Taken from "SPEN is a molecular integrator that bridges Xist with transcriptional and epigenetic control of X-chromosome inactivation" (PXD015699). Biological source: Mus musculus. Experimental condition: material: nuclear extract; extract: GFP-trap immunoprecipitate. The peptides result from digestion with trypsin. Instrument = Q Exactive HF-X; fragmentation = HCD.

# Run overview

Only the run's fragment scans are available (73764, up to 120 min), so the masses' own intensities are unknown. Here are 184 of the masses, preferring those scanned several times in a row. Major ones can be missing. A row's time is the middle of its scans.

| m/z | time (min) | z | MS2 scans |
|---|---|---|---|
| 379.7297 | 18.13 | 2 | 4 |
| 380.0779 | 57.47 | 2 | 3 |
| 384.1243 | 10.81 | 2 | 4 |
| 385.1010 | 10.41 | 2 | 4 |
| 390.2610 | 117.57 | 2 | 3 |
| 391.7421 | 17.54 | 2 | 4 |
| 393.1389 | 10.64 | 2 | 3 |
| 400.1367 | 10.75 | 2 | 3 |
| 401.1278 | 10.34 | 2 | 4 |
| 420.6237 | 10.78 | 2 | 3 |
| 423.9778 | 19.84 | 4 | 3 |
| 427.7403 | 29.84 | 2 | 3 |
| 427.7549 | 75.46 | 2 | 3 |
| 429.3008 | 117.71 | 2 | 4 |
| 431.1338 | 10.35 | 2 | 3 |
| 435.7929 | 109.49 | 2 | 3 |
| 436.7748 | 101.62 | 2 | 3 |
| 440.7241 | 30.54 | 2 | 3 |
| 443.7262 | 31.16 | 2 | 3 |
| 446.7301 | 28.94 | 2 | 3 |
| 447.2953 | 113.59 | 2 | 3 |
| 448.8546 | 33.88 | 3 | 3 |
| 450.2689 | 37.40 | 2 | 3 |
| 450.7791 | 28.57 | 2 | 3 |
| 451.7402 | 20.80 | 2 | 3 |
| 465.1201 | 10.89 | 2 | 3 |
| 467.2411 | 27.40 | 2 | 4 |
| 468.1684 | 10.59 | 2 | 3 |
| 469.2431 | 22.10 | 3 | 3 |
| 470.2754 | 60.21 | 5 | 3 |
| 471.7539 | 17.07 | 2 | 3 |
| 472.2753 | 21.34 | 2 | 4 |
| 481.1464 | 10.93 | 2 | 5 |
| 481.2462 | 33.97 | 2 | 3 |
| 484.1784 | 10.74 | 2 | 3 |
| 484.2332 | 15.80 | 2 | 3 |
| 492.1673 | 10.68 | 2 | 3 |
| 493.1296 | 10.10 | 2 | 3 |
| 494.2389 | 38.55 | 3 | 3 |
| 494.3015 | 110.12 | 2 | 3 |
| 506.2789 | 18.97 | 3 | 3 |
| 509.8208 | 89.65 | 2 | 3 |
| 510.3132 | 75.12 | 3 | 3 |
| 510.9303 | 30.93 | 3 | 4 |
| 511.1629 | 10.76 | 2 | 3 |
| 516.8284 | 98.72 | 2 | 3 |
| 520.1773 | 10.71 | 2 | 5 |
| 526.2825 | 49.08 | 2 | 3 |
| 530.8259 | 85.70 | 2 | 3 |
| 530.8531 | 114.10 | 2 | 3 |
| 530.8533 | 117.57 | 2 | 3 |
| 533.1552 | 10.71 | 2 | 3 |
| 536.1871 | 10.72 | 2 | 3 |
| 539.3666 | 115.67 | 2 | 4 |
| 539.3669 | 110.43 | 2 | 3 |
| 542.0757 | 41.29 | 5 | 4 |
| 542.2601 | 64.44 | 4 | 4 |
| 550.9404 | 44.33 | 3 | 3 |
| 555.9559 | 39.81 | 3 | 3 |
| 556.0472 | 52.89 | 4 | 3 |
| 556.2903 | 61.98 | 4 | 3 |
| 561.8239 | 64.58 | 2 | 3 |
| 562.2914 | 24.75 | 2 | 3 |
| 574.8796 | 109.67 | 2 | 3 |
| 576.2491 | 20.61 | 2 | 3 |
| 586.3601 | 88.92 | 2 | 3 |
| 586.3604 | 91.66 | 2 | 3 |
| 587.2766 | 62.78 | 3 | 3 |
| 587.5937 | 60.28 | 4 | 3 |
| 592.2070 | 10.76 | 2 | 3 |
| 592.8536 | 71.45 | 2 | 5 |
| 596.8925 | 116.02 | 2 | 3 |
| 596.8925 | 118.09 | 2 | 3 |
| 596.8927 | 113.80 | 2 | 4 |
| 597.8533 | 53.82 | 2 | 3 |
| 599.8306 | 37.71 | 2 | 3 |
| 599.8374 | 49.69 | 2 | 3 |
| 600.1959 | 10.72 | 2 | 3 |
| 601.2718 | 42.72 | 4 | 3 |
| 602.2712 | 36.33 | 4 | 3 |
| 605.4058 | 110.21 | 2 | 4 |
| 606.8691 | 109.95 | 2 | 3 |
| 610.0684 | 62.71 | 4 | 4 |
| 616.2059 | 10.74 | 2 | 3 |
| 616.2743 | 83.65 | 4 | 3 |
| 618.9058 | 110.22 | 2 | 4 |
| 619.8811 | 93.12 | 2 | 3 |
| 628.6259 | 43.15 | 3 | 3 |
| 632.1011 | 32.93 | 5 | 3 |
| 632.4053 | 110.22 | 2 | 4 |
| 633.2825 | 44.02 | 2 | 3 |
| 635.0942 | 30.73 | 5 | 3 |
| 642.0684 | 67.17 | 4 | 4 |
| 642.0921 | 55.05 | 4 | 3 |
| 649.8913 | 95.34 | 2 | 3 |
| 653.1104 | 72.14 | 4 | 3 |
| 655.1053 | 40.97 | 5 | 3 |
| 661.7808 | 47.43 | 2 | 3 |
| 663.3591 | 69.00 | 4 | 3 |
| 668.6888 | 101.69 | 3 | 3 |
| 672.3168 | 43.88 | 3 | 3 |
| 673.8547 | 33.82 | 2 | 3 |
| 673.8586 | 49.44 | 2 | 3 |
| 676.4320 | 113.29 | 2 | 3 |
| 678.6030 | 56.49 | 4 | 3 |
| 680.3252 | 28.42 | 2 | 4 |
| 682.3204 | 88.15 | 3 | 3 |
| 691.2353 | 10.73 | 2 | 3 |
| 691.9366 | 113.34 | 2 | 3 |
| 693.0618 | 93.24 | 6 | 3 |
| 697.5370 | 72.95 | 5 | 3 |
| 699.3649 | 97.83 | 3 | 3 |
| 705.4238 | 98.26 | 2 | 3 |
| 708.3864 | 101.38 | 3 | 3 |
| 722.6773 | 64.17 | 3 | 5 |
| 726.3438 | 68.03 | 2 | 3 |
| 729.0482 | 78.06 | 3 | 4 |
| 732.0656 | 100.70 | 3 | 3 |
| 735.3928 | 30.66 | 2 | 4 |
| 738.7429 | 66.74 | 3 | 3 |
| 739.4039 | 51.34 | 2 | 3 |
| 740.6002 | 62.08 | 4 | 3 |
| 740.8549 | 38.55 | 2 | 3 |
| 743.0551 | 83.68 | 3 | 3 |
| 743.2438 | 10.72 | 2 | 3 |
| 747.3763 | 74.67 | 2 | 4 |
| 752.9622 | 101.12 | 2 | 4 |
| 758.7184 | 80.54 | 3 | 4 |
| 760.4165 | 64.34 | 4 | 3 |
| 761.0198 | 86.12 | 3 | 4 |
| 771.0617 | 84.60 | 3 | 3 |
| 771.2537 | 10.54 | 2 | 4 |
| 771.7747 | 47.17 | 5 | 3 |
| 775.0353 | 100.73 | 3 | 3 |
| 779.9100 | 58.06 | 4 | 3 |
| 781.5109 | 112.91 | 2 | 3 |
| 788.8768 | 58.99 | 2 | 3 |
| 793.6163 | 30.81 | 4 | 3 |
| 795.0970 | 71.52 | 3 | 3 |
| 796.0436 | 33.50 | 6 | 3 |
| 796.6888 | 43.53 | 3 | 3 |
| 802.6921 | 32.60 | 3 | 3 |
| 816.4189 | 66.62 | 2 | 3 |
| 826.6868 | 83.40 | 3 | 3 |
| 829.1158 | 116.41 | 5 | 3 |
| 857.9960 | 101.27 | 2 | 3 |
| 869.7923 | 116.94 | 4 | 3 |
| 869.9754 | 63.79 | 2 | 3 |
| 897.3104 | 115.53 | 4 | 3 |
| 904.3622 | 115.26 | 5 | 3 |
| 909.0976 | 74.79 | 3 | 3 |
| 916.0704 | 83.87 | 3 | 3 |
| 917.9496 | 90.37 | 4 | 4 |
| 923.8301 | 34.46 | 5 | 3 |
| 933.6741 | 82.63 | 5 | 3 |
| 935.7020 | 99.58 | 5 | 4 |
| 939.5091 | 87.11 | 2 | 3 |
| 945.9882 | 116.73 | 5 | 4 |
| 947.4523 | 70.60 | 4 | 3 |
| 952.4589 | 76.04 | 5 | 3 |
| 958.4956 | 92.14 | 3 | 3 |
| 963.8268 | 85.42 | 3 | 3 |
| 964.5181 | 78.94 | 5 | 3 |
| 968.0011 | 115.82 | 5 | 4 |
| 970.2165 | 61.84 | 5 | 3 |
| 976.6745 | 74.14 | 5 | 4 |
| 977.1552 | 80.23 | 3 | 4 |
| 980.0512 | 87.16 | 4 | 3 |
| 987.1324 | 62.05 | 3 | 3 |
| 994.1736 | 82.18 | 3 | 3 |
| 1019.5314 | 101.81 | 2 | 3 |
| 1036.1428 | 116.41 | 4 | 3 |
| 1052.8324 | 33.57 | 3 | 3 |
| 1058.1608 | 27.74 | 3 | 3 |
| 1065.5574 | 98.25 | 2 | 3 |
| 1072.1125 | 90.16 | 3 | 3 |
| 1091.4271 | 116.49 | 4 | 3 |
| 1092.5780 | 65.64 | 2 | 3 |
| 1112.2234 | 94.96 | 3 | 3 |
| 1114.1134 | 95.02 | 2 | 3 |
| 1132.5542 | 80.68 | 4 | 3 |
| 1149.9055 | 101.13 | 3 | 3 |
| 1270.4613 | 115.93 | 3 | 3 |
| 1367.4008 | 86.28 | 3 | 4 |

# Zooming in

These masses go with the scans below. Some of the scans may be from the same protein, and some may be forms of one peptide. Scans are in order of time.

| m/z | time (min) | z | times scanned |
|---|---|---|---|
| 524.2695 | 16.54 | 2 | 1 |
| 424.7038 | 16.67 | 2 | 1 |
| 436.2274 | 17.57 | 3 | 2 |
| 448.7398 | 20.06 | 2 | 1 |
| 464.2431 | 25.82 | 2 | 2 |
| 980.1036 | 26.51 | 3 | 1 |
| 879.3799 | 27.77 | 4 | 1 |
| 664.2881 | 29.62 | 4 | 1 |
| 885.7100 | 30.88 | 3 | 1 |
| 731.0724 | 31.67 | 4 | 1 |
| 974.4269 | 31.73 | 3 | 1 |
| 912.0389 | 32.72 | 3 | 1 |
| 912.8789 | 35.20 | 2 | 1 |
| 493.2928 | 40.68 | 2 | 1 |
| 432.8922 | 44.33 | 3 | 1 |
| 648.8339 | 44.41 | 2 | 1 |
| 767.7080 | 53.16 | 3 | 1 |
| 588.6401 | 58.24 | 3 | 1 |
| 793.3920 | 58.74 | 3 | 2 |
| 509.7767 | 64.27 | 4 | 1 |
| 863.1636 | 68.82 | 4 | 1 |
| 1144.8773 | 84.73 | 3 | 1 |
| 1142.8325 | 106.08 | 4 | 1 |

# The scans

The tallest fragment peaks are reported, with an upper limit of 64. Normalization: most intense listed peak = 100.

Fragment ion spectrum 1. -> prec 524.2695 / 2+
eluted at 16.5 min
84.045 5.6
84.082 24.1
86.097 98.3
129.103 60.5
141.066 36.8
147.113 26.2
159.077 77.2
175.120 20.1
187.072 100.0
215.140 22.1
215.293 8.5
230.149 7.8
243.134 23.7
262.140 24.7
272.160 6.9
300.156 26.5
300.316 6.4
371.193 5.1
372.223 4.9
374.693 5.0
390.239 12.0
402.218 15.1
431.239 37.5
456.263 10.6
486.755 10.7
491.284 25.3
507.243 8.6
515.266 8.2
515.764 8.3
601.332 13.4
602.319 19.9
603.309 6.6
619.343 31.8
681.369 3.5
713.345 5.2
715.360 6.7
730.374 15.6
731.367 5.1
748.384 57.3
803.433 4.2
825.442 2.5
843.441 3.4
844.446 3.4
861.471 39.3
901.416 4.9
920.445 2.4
Sequences that fit: {"GELEQTKDK": 0.99}
Peaks accounted for: b2 at 187.072, immonium L/I at 86.097, a2 at 159.077, y1-18 at 129.103, y6 at 748.384, y7 at 861.471, y7^2 at 431.239, y5 at 619.343, b3 at 300.156, y1 at 147.113, y4 at 491.284, y2 at 262.140, immonium K-17 at 84.082, internal-EL at 243.134, internal-EL-28 at 215.140, y5-17 at 602.319, y6-18 at 730.374, y5-18 at 601.332, y3 at 390.239, y8-18^2 at 486.755, p-18^2 isotope at 515.764, p-18^2 at 515.266, internal-TK at 230.149, a3 at 272.160, immonium E-18 at 84.045, internal-LEQ at 371.193, y6^2 at 374.693, y3-18 at 372.223, y7-17 at 844.446

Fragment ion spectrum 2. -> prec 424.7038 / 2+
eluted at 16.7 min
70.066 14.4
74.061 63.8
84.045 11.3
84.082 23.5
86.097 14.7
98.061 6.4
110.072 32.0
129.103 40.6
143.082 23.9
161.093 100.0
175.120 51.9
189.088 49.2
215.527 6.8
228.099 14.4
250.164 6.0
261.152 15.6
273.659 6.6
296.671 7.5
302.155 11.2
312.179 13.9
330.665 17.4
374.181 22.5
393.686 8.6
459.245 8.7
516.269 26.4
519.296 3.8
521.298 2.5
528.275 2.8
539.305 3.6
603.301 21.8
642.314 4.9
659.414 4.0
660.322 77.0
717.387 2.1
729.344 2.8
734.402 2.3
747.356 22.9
Sequences that fit: {"TSGSGFHR": 0.99}
Peaks accounted for: a2 at 161.093, y6 at 660.322, a1 at 74.061, y1 at 175.120, b2 at 189.088, immonium H at 110.072, y4 at 516.269, y7 at 747.356, y7^2 at 374.181, y5 at 603.301, y6^2 at 330.665, b3-18 at 228.099, y2 at 312.179, y5^2 at 302.155, y3 at 459.245, y6-18 at 642.314, y7-18 at 729.344

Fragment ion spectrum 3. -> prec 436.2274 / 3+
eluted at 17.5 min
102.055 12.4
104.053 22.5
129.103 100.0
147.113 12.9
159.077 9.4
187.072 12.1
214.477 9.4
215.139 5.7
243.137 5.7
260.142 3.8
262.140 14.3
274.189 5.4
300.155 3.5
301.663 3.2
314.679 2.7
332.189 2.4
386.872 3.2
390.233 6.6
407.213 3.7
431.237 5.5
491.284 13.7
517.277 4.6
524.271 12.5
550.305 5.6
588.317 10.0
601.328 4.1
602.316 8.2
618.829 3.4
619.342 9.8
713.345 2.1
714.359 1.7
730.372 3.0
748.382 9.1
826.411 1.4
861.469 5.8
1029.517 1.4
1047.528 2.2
Relative to scan 1, this peptide measures about 259.14 Da heavier. The peaks in common include scan 1's y1, y2, y3, y4, y5, y6, y7 and y7^2.
Sequences that fit: {"MKGELEQTKDK": 0.99}
Peaks accounted for: y1-18 at 129.103, immonium M at 104.053, y2 at 262.140, y4 at 491.284, y1 at 147.113, y9^2 at 524.271, immonium E at 102.055, internal-GE at 187.072, y10^2 at 588.317, y5 at 619.342, internal-GE-28 at 159.077, y6 at 748.382, y5-17 at 602.316, y3 at 390.233, y7 at 861.469, y7^2 at 431.237, y5-18 at 601.328, b2 at 260.142, internal-GEL at 300.155, y5-17^2 at 301.663, y6-18 at 730.372, y9 at 1047.528, y9-18 at 1029.517

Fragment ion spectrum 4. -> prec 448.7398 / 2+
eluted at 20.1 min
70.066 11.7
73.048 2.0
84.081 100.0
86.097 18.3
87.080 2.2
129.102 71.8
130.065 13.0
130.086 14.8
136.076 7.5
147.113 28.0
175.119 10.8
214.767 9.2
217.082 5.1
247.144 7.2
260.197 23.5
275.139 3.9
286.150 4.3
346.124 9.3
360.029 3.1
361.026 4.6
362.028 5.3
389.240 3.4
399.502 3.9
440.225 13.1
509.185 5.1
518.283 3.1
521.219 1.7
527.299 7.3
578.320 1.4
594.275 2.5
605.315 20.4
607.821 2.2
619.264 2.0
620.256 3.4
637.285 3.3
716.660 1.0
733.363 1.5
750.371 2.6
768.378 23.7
Sequences that fit: {"KYSEELK": 0.99}
Peaks accounted for: immonium K-17 at 84.081, y1-18 at 129.102, y1 at 147.113, y6 at 768.378, y2 at 260.197, y5 at 605.315, immonium L/I at 86.097, y1-17 at 130.086, p-17^2 at 440.225, internal-SEE at 346.124, immonium Y at 136.076, internal-YSEE at 509.185, b2-17 at 275.139, b5-17 at 620.256, y3 at 389.240, b5 at 637.285, y4 at 518.283, b6 at 750.371

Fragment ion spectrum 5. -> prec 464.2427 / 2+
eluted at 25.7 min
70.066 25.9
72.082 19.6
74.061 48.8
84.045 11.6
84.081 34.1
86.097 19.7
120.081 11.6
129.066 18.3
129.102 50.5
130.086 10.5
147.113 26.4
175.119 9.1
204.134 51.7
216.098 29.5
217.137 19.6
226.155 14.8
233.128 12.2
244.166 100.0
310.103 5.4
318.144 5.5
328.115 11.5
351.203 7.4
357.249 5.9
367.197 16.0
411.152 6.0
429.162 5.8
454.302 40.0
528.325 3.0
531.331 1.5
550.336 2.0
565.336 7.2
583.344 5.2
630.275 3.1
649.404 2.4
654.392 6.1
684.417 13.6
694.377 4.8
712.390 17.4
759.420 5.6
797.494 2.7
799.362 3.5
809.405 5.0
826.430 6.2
Sequences that fit: {"TNEEPLPK": 0.99}
Peaks accounted for: y2 at 244.166, y1-18 at 129.102, a1 at 74.061, y4 at 454.302, immonium K-17 at 84.081, b2 at 216.098, y1 at 147.113, immonium P at 70.066, immonium L/I at 86.097, y6 at 712.390, y2-18 at 226.155, immonium E-18 at 84.045, b3-17 at 328.115, y1-17 at 130.086, y5-18 at 565.336, y7 at 826.430, y3 at 357.249, y5 at 583.344, y7-17 at 809.405, y6-18 at 694.377

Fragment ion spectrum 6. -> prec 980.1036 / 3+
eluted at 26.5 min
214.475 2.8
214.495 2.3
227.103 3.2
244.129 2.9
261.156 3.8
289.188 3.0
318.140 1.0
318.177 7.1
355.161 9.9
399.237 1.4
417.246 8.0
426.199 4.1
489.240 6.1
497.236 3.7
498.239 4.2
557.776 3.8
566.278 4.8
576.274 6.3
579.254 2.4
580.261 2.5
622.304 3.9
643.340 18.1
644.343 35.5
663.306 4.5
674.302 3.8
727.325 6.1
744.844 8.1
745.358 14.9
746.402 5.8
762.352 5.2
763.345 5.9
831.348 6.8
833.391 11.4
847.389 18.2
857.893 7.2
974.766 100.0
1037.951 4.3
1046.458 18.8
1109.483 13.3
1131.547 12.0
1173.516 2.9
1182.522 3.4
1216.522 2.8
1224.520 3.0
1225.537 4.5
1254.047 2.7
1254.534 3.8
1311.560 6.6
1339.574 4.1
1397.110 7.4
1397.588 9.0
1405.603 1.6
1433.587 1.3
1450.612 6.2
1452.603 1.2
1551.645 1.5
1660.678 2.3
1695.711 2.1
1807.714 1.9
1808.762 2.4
Sequences that fit: {"QRTSGSGFHREGSTPEDDFPSSSGNGNK": 0.99}
Peaks accounted for: b19^2 at 1046.458, y9 at 847.389, y11 at 1109.483, b14^2 at 744.844, y27-17^2 at 1397.110, b16^2 at 857.893, y3 at 318.177, y6 at 576.274, y14 at 1450.612, y5 at 489.240, b23^2 at 1225.537, y7 at 663.306, b19-17^2 at 1037.951, b26^2 at 1339.574, b11^2 at 622.304, y2 at 261.156, b10^2 at 557.776, y12 at 1224.520, y2-17 at 244.129, b22-17^2 at 1173.516, b23-18^2 at 1216.522, b24^2 at 1254.047, y17 at 1695.711, y18-17 at 1807.714, y27^2 at 1405.603, y15 at 1551.645, y14-17 at 1433.587

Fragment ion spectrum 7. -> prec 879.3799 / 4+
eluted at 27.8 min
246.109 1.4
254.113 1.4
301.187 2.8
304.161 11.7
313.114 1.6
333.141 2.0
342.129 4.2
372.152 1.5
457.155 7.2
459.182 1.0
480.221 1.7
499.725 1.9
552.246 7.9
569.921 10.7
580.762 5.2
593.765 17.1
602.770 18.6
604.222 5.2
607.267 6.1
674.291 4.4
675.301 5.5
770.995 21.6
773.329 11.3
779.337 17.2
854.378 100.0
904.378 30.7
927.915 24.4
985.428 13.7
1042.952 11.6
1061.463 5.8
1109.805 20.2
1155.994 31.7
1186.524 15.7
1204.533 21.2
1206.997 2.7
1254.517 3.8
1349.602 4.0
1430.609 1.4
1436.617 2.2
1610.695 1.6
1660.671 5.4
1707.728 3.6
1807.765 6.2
Sequences that fit: {"TSGSGFHREGSTPEDDFPSSSGNGNKASNSSEER": 0.90}
Peaks accounted for: y17^2 at 854.378, y22^2 at 1155.994, b17^2 at 904.378, y18^2 at 927.915, y22^3 at 770.995, b12 at 1204.533, b12^2 at 602.770, b12-18^2 at 593.765, b12-18 at 1186.524, y19^2 at 985.428, y2 at 304.161, y20^2 at 1042.952, b15^2 at 773.329, y17^3 at 569.921, b11^2 at 552.246, internal-PEDD at 457.155, b17 at 1807.765, y5 at 607.267, y30^3 at 1061.463, y13^2 at 675.301, b16 at 1660.671, internal-PEDDF at 604.222, y11-18^2 at 580.762, b7 at 674.291, internal-PED at 342.129, y13 at 1349.602, b25^2 at 1254.517, y14 at 1436.617, b4 at 333.141, b10-18^2 at 499.725, b9^2 at 480.221, y16 at 1610.695, b5-18 at 372.152, b3 at 246.109

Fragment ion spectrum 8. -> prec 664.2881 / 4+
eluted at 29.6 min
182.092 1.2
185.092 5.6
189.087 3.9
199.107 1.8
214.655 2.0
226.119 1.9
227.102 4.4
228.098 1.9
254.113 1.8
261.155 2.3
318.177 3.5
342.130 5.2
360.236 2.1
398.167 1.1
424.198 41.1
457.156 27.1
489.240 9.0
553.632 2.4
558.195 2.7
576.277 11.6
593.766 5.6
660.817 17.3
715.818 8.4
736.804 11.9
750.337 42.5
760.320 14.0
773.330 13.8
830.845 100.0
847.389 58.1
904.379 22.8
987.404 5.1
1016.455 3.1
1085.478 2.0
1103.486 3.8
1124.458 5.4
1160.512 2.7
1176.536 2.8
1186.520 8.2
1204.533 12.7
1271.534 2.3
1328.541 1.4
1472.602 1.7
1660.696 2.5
Against scan 6, the neutral mass is about 284.17 Da lighter. Shared peaks include that scan's y2, y3, y5, y6 and y9. Moved by the same mass, divided by the ion's charge: that scan's b16^2 to 715.818 (b14^2 here), b19^2 to 904.379 (b17^2 here).
Sequences that fit: {"TSGSGFHREGSTPEDDFPSSSGNGNK": 0.99}
Peaks accounted for: b16^2 at 830.845, y9 at 847.389, y8 at 750.337, y9^2 at 424.198, internal-PEDD at 457.156, b17^2 at 904.379, b15^2 at 773.330, b12 at 1204.533, y6 at 576.277, y5 at 489.240, b14^2 at 715.818, b12-18 at 1186.520, internal-PS at 185.092, b12-18^2 at 593.766, internal-PED at 342.130, internal-PE at 227.102, b2 at 189.087, b11 at 1103.486, y3 at 318.177, b10 at 1016.455, a12 at 1176.536, b16 at 1660.696, y2 at 261.155, b11-18 at 1085.478, b3-18 at 228.098, internal-TP at 199.107

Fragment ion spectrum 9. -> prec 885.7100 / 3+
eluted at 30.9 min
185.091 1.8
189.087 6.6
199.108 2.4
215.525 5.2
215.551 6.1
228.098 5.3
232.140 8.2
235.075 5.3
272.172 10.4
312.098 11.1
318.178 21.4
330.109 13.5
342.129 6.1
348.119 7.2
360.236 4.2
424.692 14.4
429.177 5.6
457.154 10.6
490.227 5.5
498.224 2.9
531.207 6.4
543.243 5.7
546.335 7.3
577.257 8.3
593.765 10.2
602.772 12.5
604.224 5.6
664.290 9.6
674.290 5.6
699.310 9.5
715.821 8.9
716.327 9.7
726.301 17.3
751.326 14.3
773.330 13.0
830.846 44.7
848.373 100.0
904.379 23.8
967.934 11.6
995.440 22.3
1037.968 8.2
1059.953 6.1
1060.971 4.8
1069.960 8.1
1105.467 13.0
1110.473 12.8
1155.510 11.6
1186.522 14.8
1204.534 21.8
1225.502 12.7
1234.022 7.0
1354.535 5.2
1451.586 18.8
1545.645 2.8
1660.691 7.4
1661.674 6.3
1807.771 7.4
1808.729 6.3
Relative to scan 8, the neutral mass is about 0.98 Da heavier. Shared peaks include that scan's b2, b12, b14^2, b15^2, b16, b16^2, b17^2 and y3. Moved by the same mass, divided by the ion's charge: scan 8's y5 to 490.227, y6 to 577.257, y8 to 751.326, y9 to 848.373, y9^2 to 424.692.
Sequences that fit: {"TSGSGFHREGSTPEDDFPSSSGN(deam)GNK": 0.98}
Peaks accounted for: y9 at 848.373, b16^2 at 830.846, b17^2 at 904.379, y10 at 995.440, b12 at 1204.534, y3 at 318.178, y14 at 1451.586, y14^2 at 726.301, b12-18 at 1186.522, y9^2 at 424.692, y8 at 751.326, b15^2 at 773.330, y11 at 1110.473, y12 at 1225.502, b12^2 at 602.772, internal-PEDD at 457.154, b12-18^2 at 593.765, b14^2 isotope at 716.327, y7 at 664.290, b14^2 at 715.821, y6 at 577.257, b16 at 1660.691, b17 at 1807.771, y24^2 at 1234.022, b2 at 189.087, internal-PSSSGN(deam) at 531.207, y18-17 at 1808.729, internal-PED at 342.129, y20^2 at 1059.953, b11-18^2 at 543.243, internal-PEDDF at 604.224, b7 at 674.290, y5 at 490.227, b3-18 at 228.098, y13 at 1354.535, y10^2 at 498.224, b15 at 1545.645, internal-TP at 199.108, internal-PS at 185.091

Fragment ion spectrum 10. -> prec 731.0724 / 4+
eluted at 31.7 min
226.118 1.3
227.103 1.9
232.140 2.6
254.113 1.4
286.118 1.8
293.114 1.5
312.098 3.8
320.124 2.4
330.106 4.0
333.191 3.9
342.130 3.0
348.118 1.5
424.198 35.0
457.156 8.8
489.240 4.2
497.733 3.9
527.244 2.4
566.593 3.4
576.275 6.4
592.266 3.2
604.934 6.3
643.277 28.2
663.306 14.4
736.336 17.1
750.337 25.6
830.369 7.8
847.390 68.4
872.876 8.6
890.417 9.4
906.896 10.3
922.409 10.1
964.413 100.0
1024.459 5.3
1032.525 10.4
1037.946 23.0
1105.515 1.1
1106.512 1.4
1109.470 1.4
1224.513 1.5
Relative to scan 6, this peptide measures about 17.03 Da lighter. Shared peaks include scan 6's y5, y6, y7, y9 and y12. Shifted by that mass, divided by the ion's charge: that scan's b14^2 to 736.336, b19^2 to 1037.946.
Sequences that fit: {"(pyro)-QRTSGSGFHREGSTPEDDFPSSSGNGNK": 0.90}
Peaks accounted for: b18^2 at 964.413, y9 at 847.390, y9^2 at 424.198, b18^3 at 643.277, y8 at 750.337, b19^2 at 1037.946, b14^2 at 736.336, y7 at 663.306, b17^2 at 906.896, internal-PEDD at 457.156, y9-17 at 830.369, y6 at 576.275, b17^3 at 604.934, y5 at 489.240, y10^2 at 497.733, b16^3 at 566.593, internal-PED at 342.130, internal-PE at 227.103, y12 at 1224.513

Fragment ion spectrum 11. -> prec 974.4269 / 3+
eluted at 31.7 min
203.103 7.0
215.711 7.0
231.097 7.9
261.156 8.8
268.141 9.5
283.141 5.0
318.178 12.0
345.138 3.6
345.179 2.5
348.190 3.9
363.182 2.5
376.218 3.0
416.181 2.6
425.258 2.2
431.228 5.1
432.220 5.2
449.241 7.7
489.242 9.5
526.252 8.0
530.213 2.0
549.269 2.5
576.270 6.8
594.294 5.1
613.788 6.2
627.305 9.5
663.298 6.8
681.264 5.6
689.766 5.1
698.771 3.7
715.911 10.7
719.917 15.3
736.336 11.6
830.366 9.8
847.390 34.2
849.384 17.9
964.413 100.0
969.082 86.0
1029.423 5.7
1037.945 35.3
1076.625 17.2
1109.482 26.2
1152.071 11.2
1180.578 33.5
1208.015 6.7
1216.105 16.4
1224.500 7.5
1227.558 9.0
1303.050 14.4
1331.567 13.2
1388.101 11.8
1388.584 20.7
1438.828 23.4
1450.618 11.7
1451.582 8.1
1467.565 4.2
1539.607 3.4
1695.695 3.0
Same neutral mass as scan 10, in a different charge state and at about the same time. The peaks in common include that scan's b14^2, b18^2, b19^2, y5, y6, y7, y9 and y12.
Sequences that fit: {"(pyro)-QRTSGSGFHREGSTPEDDFPSSSGNGNK": 0.99}
Peaks accounted for: b18^2 at 964.413, b19^2 at 1037.945, y9 at 847.390, y11 at 1109.482, b16^2 at 849.384, y3 at 318.178, y14 at 1450.618, b14^2 at 736.336, y9-17 at 830.366, b2 at 268.141, y5 at 489.242, y2 at 261.156, y12 at 1224.500, y7 at 663.298, y6 at 576.270, b23-18^2 at 1208.015, b11^2 at 613.788, b19-17^2 at 1029.423, y4 at 432.220, y17 at 1695.695, internal-PSSSG at 416.181, b10^2 at 549.269

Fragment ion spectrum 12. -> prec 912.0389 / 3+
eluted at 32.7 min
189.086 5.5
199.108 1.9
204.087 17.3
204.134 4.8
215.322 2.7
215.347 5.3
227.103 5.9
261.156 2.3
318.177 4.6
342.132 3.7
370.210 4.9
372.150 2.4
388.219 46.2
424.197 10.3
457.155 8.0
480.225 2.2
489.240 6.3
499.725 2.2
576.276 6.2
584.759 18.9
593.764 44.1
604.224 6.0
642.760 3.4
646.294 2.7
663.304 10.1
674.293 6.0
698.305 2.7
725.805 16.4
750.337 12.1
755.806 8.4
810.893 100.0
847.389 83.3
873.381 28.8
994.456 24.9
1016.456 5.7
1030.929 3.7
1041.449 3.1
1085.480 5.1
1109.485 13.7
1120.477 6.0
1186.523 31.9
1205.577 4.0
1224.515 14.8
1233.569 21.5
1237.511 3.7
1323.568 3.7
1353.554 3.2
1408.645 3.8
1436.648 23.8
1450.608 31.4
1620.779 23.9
Sequences that fit: {"TSGSGFHREGST(ph)PEDDFPSSSGNGNK": 0.30, "TSGSGFHREGS(ph)TPEDDFPSSSGNGNK": 0.30, "TSGS(ph)GFHREGSTPEDDFPSSSGNGNK": 0.20}
Peaks accounted for (best match): y9 at 847.389, b12-98^2 at 593.764, b12-98 at 1186.523, y14 at 1450.608, y10 at 994.456, y14^2 at 725.805, y12 at 1224.515, y11 at 1109.485, y8 at 750.337, y9^2 at 424.197, y7 at 663.304, b14^2 at 755.806, internal-PEDD at 457.155, y5 at 489.240, y6 at 576.276, internal-PEDDF at 604.224, b7 at 674.293, internal-PE at 227.103, b10 at 1016.456, b2 at 189.086, b11-18 at 1085.480, y3 at 318.177, y19^2 at 1030.929, internal-PED at 342.132, b12^2 at 642.760, y13 at 1353.554, a7 at 646.294, b5-18 at 372.150, y2 at 261.156, b10-18^2 at 499.725, b9^2 at 480.225, internal-PE-28 at 199.108

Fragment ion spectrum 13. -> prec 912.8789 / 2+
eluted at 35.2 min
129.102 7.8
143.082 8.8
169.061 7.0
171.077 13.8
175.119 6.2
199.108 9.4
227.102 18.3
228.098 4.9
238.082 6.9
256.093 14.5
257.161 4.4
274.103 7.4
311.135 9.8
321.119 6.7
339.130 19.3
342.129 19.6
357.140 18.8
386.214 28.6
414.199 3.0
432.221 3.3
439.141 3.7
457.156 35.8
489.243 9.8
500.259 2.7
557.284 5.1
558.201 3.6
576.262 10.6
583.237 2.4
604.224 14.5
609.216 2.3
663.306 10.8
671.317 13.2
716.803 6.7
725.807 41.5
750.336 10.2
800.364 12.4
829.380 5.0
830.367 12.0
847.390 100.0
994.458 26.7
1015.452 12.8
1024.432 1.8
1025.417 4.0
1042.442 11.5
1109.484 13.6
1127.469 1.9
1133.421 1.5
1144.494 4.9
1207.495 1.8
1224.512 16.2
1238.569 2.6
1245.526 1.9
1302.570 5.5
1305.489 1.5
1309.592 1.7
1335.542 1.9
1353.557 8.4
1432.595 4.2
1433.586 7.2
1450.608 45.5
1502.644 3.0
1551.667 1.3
Against scan 8, this peptide measures about 829.38 Da lighter. Shared peaks include that scan's y5, y8 and y9. Moved by the same mass: scan 8's b11 to 274.103 (b3 here).
Sequences that fit: {"EGSTPEDDFPSSSGNGNK": 0.99}
Peaks accounted for: y9 at 847.390, y14 at 1450.608, y14^2 at 725.807, internal-PEDD at 457.156, y10 at 994.458, internal-PED at 342.129, b4-18 at 357.140, internal-PE at 227.102, y12 at 1224.512, internal-PEDDF at 604.224, b3-18 at 256.093, y11 at 1109.484, y9-17 at 830.367, y7 at 663.306, y8 at 750.336, y5 at 489.243, internal-TP at 199.108, y13 at 1353.557, y1-18 at 129.102, b3 at 274.103, y14-17 at 1433.586, b2-18 at 169.061, y14-18^2 at 716.803, y9-18 at 829.380, y14-18 at 1432.595, y4 at 432.221, b6-18 at 583.237, y13-18 at 1335.542, y12-17 at 1207.495, y15 at 1551.667

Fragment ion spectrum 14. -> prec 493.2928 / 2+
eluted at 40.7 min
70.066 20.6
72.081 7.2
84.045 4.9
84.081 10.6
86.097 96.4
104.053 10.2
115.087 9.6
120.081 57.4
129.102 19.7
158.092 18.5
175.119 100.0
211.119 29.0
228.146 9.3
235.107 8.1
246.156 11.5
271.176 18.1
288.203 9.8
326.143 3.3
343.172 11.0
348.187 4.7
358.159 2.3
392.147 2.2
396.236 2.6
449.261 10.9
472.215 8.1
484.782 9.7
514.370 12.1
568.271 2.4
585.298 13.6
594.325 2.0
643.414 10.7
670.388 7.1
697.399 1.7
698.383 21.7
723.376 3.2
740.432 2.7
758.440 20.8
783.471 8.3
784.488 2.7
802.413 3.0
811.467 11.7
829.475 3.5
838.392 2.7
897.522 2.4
Sequences that fit: {"ARDELILR": 0.99}
Peaks accounted for: y1 at 175.119, immonium L/I at 86.097, b2-17 at 211.119, b6 at 698.383, y6 at 758.440, y1-17 at 158.092, y2-17 at 271.176, b5 at 585.298, y4 at 514.370, b7 at 811.467, b3 at 343.172, y7-17^2 at 449.261, y5 at 643.414, y2 at 288.203, p-17^2 at 484.782, b2 at 228.146, a7 at 783.471, b4 at 472.215, a6 at 670.388, immonium E-18 at 84.045, b3-17 at 326.143, y6-18 at 740.432, y7-17 at 897.522, b5-17 at 568.271, internal-DEL at 358.159

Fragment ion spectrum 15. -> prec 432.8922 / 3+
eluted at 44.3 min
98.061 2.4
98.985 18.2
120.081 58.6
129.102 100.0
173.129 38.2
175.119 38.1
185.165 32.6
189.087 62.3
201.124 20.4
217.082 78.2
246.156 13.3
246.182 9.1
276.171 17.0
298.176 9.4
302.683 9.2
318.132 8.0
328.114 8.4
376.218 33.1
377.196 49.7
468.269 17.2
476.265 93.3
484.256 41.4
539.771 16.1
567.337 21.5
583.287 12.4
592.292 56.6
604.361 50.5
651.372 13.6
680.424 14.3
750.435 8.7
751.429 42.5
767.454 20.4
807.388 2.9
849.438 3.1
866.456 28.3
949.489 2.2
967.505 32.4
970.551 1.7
Sequences that fit: {"LSETDFKVMAR": 0.99}
Peaks accounted for: y4 at 476.265, internal-SE at 217.082, internal-SE-28 at 189.087, immonium F at 120.081, y10^2 at 592.292, y5 at 604.361, y3 at 377.196, y6 at 751.429, y8^2 at 484.256, a2 at 173.129, y1 at 175.119, y6^2 at 376.218, y8 at 967.505, y7 at 866.456, b2 at 201.124, internal-FK at 276.171, y9-18^2 at 539.771, y2 at 246.156, y10-18^2 at 583.287, y5^2 at 302.683, internal-SET at 318.132, y7-17 at 849.438, y8-18 at 949.489

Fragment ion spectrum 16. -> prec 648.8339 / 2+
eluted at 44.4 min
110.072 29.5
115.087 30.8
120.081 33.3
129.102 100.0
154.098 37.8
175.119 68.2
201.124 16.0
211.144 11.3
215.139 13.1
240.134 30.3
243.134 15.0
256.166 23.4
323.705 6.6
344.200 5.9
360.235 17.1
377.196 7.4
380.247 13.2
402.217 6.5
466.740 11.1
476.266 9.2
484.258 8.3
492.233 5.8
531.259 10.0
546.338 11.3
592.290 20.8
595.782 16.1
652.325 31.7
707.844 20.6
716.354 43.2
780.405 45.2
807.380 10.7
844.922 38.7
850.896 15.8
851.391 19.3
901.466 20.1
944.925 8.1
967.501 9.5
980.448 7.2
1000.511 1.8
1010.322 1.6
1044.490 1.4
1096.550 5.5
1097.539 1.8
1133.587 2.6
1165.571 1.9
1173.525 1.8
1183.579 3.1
Same neutral mass as scan 15, at another charge and at about the same time. The peaks in common include that scan's b2, y1, y3, y4, y8, y8^2 and y10^2.
Sequences that fit: {"LSETDFKVMAR": 0.99}
Peaks accounted for: y1 at 175.119, immonium F at 120.081, y10^2 at 592.290, b2 at 201.124, y8 at 967.501, y4 at 476.266, y8^2 at 484.258, y3 at 377.196, y9 at 1096.550, y10 at 1183.579, y10-18 at 1165.571

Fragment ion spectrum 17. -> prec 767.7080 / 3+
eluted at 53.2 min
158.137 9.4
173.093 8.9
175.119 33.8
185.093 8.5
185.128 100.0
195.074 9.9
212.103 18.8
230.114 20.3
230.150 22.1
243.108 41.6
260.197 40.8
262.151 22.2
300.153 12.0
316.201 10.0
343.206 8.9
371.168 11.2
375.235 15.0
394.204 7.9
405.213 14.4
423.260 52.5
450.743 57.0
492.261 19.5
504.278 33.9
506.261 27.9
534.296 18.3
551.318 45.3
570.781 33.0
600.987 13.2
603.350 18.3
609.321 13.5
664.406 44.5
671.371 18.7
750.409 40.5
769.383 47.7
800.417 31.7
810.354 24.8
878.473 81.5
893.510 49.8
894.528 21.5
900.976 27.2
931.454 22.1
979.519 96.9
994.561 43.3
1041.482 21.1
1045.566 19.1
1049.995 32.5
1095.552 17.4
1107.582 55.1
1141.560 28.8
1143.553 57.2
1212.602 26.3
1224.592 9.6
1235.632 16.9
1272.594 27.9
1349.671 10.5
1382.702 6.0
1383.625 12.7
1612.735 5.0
Sequences that fit: {"LATKEQEM(ox)QECTTQIQYLK": 0.99}
Peaks accounted for: b2 at 185.128, y3 at 423.260, y7 at 893.510, y4 at 551.318, y5 at 664.406, y8 at 994.561, y2 at 260.197, y17-18^2 at 1049.995, b7 at 800.417, b14-18^2 at 810.354, b6 at 671.371, y4-17 at 534.296, internal-IQY at 405.213, y13-18 at 1612.735

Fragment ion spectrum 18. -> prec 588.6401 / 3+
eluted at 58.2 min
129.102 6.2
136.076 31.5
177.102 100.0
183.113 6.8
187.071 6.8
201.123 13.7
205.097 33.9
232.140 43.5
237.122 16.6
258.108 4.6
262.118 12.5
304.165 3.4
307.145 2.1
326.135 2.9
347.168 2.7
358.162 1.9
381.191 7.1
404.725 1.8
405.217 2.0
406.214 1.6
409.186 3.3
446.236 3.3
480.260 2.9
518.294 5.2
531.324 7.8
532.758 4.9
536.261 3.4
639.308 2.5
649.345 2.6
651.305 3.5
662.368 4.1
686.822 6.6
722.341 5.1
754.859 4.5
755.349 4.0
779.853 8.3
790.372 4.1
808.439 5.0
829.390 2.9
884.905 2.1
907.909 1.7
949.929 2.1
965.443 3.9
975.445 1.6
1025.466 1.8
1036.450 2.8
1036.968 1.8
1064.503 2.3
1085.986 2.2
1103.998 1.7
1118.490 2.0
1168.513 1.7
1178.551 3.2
Sequences that fit: {"HVQNGLDSNVNVQGAVL": 0.90}
Peaks accounted for: b10^2 at 532.758, b9 at 965.443, b5 at 536.261, b11 at 1178.551, b6 at 649.345, b12^2 at 639.308, b10 at 1064.503

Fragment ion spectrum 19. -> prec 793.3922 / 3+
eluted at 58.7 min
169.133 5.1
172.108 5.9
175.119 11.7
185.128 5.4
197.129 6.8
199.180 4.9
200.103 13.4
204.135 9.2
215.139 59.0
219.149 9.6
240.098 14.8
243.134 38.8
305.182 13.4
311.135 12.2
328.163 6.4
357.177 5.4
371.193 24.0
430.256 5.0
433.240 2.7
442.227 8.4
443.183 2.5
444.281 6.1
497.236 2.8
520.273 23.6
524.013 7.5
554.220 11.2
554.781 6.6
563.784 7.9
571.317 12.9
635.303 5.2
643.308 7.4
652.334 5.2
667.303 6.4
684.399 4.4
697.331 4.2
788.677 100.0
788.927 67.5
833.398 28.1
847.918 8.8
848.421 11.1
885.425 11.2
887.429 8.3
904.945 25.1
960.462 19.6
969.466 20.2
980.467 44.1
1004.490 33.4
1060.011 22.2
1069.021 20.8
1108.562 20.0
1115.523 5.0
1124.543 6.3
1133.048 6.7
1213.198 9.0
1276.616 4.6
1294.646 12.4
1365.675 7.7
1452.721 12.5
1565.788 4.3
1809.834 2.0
Sequences that fit: {"LEQAQNELSAWKFTPDSQTGK": 0.99}
Peaks accounted for: a2 at 215.139, y9 at 980.467, b2 at 243.134, y18^2 at 1004.490, y8 at 833.398, y16^2 at 904.945, b3 at 371.193, y5 at 520.273, y19-17^2 at 1060.011, y10 at 1108.562, y17-17^2 at 960.462, y3 at 305.182, internal-QA at 200.103, y13 at 1452.721, y11 at 1294.646, y15^2 isotope at 848.421, y2 at 204.135, y15^2 at 847.918, b4 at 442.227, y12 at 1365.675, y20^2 at 1133.048, y10^2 at 554.781, b6-17 at 667.303, internal-QAQ at 328.163, y20-17^2 at 1124.543, internal-QA-28 at 172.108, internal-NEL at 357.177, y6 at 635.303, y11-18 at 1276.616, y14 at 1565.788, y4 at 433.240

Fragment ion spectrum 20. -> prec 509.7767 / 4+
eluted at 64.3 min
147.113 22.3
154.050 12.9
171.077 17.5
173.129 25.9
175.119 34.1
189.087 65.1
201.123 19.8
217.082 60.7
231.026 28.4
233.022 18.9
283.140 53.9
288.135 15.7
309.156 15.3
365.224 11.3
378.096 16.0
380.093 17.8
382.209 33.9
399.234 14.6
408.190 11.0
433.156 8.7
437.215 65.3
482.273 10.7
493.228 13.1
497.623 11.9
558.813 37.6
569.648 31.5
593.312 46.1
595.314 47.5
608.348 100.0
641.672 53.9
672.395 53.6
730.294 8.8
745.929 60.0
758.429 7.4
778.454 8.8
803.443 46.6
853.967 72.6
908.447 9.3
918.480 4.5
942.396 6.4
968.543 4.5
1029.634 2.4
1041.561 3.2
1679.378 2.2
Relative to scan 15, the neutral mass is about 739.42 Da heavier. The peaks in common include that scan's b2 and y1. Shifted by that mass, divided by the ion's charge: that scan's y5^2 to 672.395 (y11^2 here), y6^2 to 745.929 (y12^2 here), y8^2 to 853.967 (y14^2 here).
Sequences that fit: {"LSETDFKVMARDELILR": 0.99}
Peaks accounted for: y10^2 at 608.348, y14^2 at 853.967, internal-SE-28 at 189.087, internal-SE at 217.082, y12^2 at 745.929, y16^3 at 641.672, y11^2 at 672.395, y13^2 at 803.443, y9^2 at 558.813, y1 at 175.119, y14^3 at 569.648, a2 at 173.129, b2 at 201.123, y12^3 at 497.623, internal-SETD at 433.156, y15^2 at 918.480

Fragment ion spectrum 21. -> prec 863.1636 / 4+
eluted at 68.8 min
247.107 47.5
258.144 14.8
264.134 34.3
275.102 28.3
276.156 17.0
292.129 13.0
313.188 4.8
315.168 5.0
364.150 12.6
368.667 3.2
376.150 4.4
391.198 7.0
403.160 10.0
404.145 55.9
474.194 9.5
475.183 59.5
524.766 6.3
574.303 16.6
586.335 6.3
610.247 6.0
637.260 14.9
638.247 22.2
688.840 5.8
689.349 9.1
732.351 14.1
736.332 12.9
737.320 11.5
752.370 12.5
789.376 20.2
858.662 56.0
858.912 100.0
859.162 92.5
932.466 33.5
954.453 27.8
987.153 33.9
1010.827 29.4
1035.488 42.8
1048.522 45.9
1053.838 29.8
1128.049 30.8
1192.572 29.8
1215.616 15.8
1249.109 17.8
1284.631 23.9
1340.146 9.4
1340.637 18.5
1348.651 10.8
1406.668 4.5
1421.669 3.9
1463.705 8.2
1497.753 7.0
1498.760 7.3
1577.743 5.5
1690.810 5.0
Sequences that fit: {"QYEAYVQALEGKYTDLNSNDVTGLRESEEK": 0.99}
Peaks accounted for: p-17^4 at 858.912, p-17^4 isotope at 859.162, b4-17 at 475.183, p-18^4 at 858.662, b3-17 at 404.145, y9 at 1048.522, y18^2 at 1035.488, a2 at 264.134, y25^3 at 932.466, y20^2 at 1128.049, y21^2 at 1192.572, b2-17 at 275.102, y23^2 at 1284.631, b5-17 at 638.247, y14^2 at 789.376, y24-17^2 isotope at 1340.637, y22^2 at 1249.109, y2 at 276.156, y10^2 at 574.303, b5-18 at 637.260, y2-18 at 258.144, y13^2 at 732.351, b2 at 292.129, b6-18 at 736.332, internal-YEA at 364.150, y20^3 at 752.370, b6-17 at 737.320, y24^2 at 1348.651, b3-18 at 403.160, b4-18 at 474.194, y24-17^2 at 1340.146, y13 at 1463.705, internal-YVQ at 391.198, y9^2 at 524.766, y12^2 at 688.840, y14 at 1577.743, internal-EGK at 315.168, y15 at 1690.810, internal-QAL at 313.188, b25-17^2 at 1406.668

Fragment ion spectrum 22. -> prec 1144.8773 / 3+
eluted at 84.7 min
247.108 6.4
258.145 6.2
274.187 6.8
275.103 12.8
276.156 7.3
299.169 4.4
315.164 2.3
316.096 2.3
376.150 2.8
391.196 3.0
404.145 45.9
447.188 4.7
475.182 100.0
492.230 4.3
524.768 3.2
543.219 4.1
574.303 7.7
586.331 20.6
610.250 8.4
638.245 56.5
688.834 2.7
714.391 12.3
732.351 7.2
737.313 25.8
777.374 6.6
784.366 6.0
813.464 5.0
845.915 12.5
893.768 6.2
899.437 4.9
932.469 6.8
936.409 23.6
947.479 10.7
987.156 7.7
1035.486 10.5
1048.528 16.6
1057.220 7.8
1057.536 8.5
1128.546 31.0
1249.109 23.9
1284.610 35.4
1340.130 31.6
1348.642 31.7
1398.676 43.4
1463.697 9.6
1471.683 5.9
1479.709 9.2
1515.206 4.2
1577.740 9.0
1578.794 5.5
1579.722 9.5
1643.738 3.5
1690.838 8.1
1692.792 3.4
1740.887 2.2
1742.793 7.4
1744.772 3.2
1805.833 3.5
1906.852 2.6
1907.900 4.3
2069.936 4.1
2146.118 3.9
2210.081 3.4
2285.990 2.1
Relative to scan 21, the neutral mass is about 17.02 Da lighter. Shared peaks include that scan's y12^2, y13, y13^2, y14, y15, y18^2, y22^2 and y24^2.
Sequences that fit: {"(pyro)-QYEAYVQALEGKYTDLNSNDVTGLRESEEK": 0.99}
Peaks accounted for: b4 at 475.182, b5 at 638.245, b3 at 404.145, y24^2 at 1348.642, y24-17^2 at 1340.130, b6 at 737.313, y22^2 at 1249.109, b8 at 936.409, y9 at 1048.528, b2 at 275.103, y15^2 at 845.915, y8 at 947.479, y18^2 at 1035.486, y13 at 1463.697, y26^2 at 1479.709, y14 at 1577.740, a5 at 610.250, y15 at 1690.838, y10^2 at 574.303, b15 at 1742.793, y2 at 276.156, y13^2 at 732.351, y6 at 777.374, a2 at 247.108, y2-18 at 258.145, a4 at 447.188, internal-VQA at 299.169, y4 at 492.230, y9^2 at 524.768, internal-YVQ at 391.196, a3 at 376.150, y12^2 at 688.834, internal-EGK at 315.164

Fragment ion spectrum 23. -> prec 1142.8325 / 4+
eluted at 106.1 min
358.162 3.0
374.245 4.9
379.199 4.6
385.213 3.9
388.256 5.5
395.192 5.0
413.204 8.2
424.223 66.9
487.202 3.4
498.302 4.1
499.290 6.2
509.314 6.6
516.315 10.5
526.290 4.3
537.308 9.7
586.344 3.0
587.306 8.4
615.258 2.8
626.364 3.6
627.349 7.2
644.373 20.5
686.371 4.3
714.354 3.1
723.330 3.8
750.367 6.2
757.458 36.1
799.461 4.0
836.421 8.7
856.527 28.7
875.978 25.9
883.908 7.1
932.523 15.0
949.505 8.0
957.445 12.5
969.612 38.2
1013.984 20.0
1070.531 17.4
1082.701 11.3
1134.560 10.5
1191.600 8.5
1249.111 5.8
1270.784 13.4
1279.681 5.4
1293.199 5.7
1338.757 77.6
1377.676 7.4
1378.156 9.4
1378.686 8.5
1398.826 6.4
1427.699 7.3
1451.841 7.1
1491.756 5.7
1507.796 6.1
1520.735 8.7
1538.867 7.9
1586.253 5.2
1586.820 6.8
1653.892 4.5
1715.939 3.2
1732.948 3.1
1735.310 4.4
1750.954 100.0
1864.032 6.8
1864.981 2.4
Sequences that fit: {"KYSEELKSSQDELNDFIIQLDEEVEGMQSTILVLQQQLK": 0.90}
Peaks accounted for: y8 at 969.612, y6 at 757.458, y7 at 856.527, y5 at 644.373, b17^2 at 1013.984, b18^2 at 1070.531, y11 at 1270.784, b16^2 at 957.445, y9 at 1082.701, b19^2 at 1134.560, y4 at 516.315, y5-17 at 627.349, b15^2 at 883.908, y12 at 1398.826, b6 at 750.367, y4-17 at 499.290, y3 at 388.256, internal-FII at 374.245, b3 at 379.199, b30-17^2 at 1735.310, y4-18 at 498.302, internal-LDEE at 487.202, y15 at 1715.939, internal-DEL at 358.162

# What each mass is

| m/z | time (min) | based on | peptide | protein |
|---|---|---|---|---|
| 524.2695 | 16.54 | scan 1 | GELEQTKDK | Wtap |
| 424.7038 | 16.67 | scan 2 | TSGSGFHR | Wtap |
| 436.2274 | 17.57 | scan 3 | MKGELEQTKDK | Wtap |
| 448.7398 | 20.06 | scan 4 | KYSEELK | Wtap |
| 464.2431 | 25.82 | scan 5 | TNEEPLPK | Wtap |
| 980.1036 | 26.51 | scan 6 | QRTSGSGFHREGSTPEDDFPSSSGNGNK | Wtap |
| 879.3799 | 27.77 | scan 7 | TSGSGFHREGSTPEDDFPSSSGNGNKASNSSEER | Wtap |
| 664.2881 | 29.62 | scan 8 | TSGSGFHREGSTPEDDFPSSSGNGNK | Wtap |
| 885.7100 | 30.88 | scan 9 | TSGSGFHREGSTPEDDFPSSSGN(deam)GNK | Wtap |
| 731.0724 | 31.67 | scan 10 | (pyro)-QRTSGSGFHREGSTPEDDFPSSSGNGNK | Wtap |
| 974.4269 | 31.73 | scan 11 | (pyro)-QRTSGSGFHREGSTPEDDFPSSSGNGNK | Wtap |
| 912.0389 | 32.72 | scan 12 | TSGSGFHREGST(ph)PEDDFPSSSGNGNK (only a guess) | Wtap, if the peptide is right |
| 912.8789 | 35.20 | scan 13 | EGSTPEDDFPSSSGNGNK | Wtap |
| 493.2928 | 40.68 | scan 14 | ARDELILR | Wtap |
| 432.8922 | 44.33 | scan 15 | LSETDFKVMAR | Wtap |
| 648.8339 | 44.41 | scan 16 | LSETDFKVMAR | Wtap |
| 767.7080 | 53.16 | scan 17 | LATKEQEM(ox)QECTTQIQYLK | Wtap |
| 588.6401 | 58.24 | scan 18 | HVQNGLDSNVNVQGAVL | a variant or close relative of Wtap |
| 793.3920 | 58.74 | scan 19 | LEQAQNELSAWKFTPDSQTGK | Wtap |
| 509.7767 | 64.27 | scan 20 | LSETDFKVMARDELILR | Wtap |
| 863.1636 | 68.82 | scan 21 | QYEAYVQALEGKYTDLNSNDVTGLRESEEK | Wtap |
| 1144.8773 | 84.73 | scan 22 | (pyro)-QYEAYVQALEGKYTDLNSNDVTGLRESEEK | Wtap |
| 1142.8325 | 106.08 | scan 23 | KYSEELKSSQDELNDFIIQLDEEVEGMQSTILVLQQQLK | Wtap |

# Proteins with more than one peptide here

- Scans 1, 2, 3, 4, 5, 6, 7, 8, 9, 10, 11, 13, 14, 15, 16, 17, 18, 19, 20, 21, 22 and 23: 17 peptides of Pre-mRNA-splicing regulator WTAP (Wtap, Q9ER69) or of its close relatives. Scan 12 may belong here too.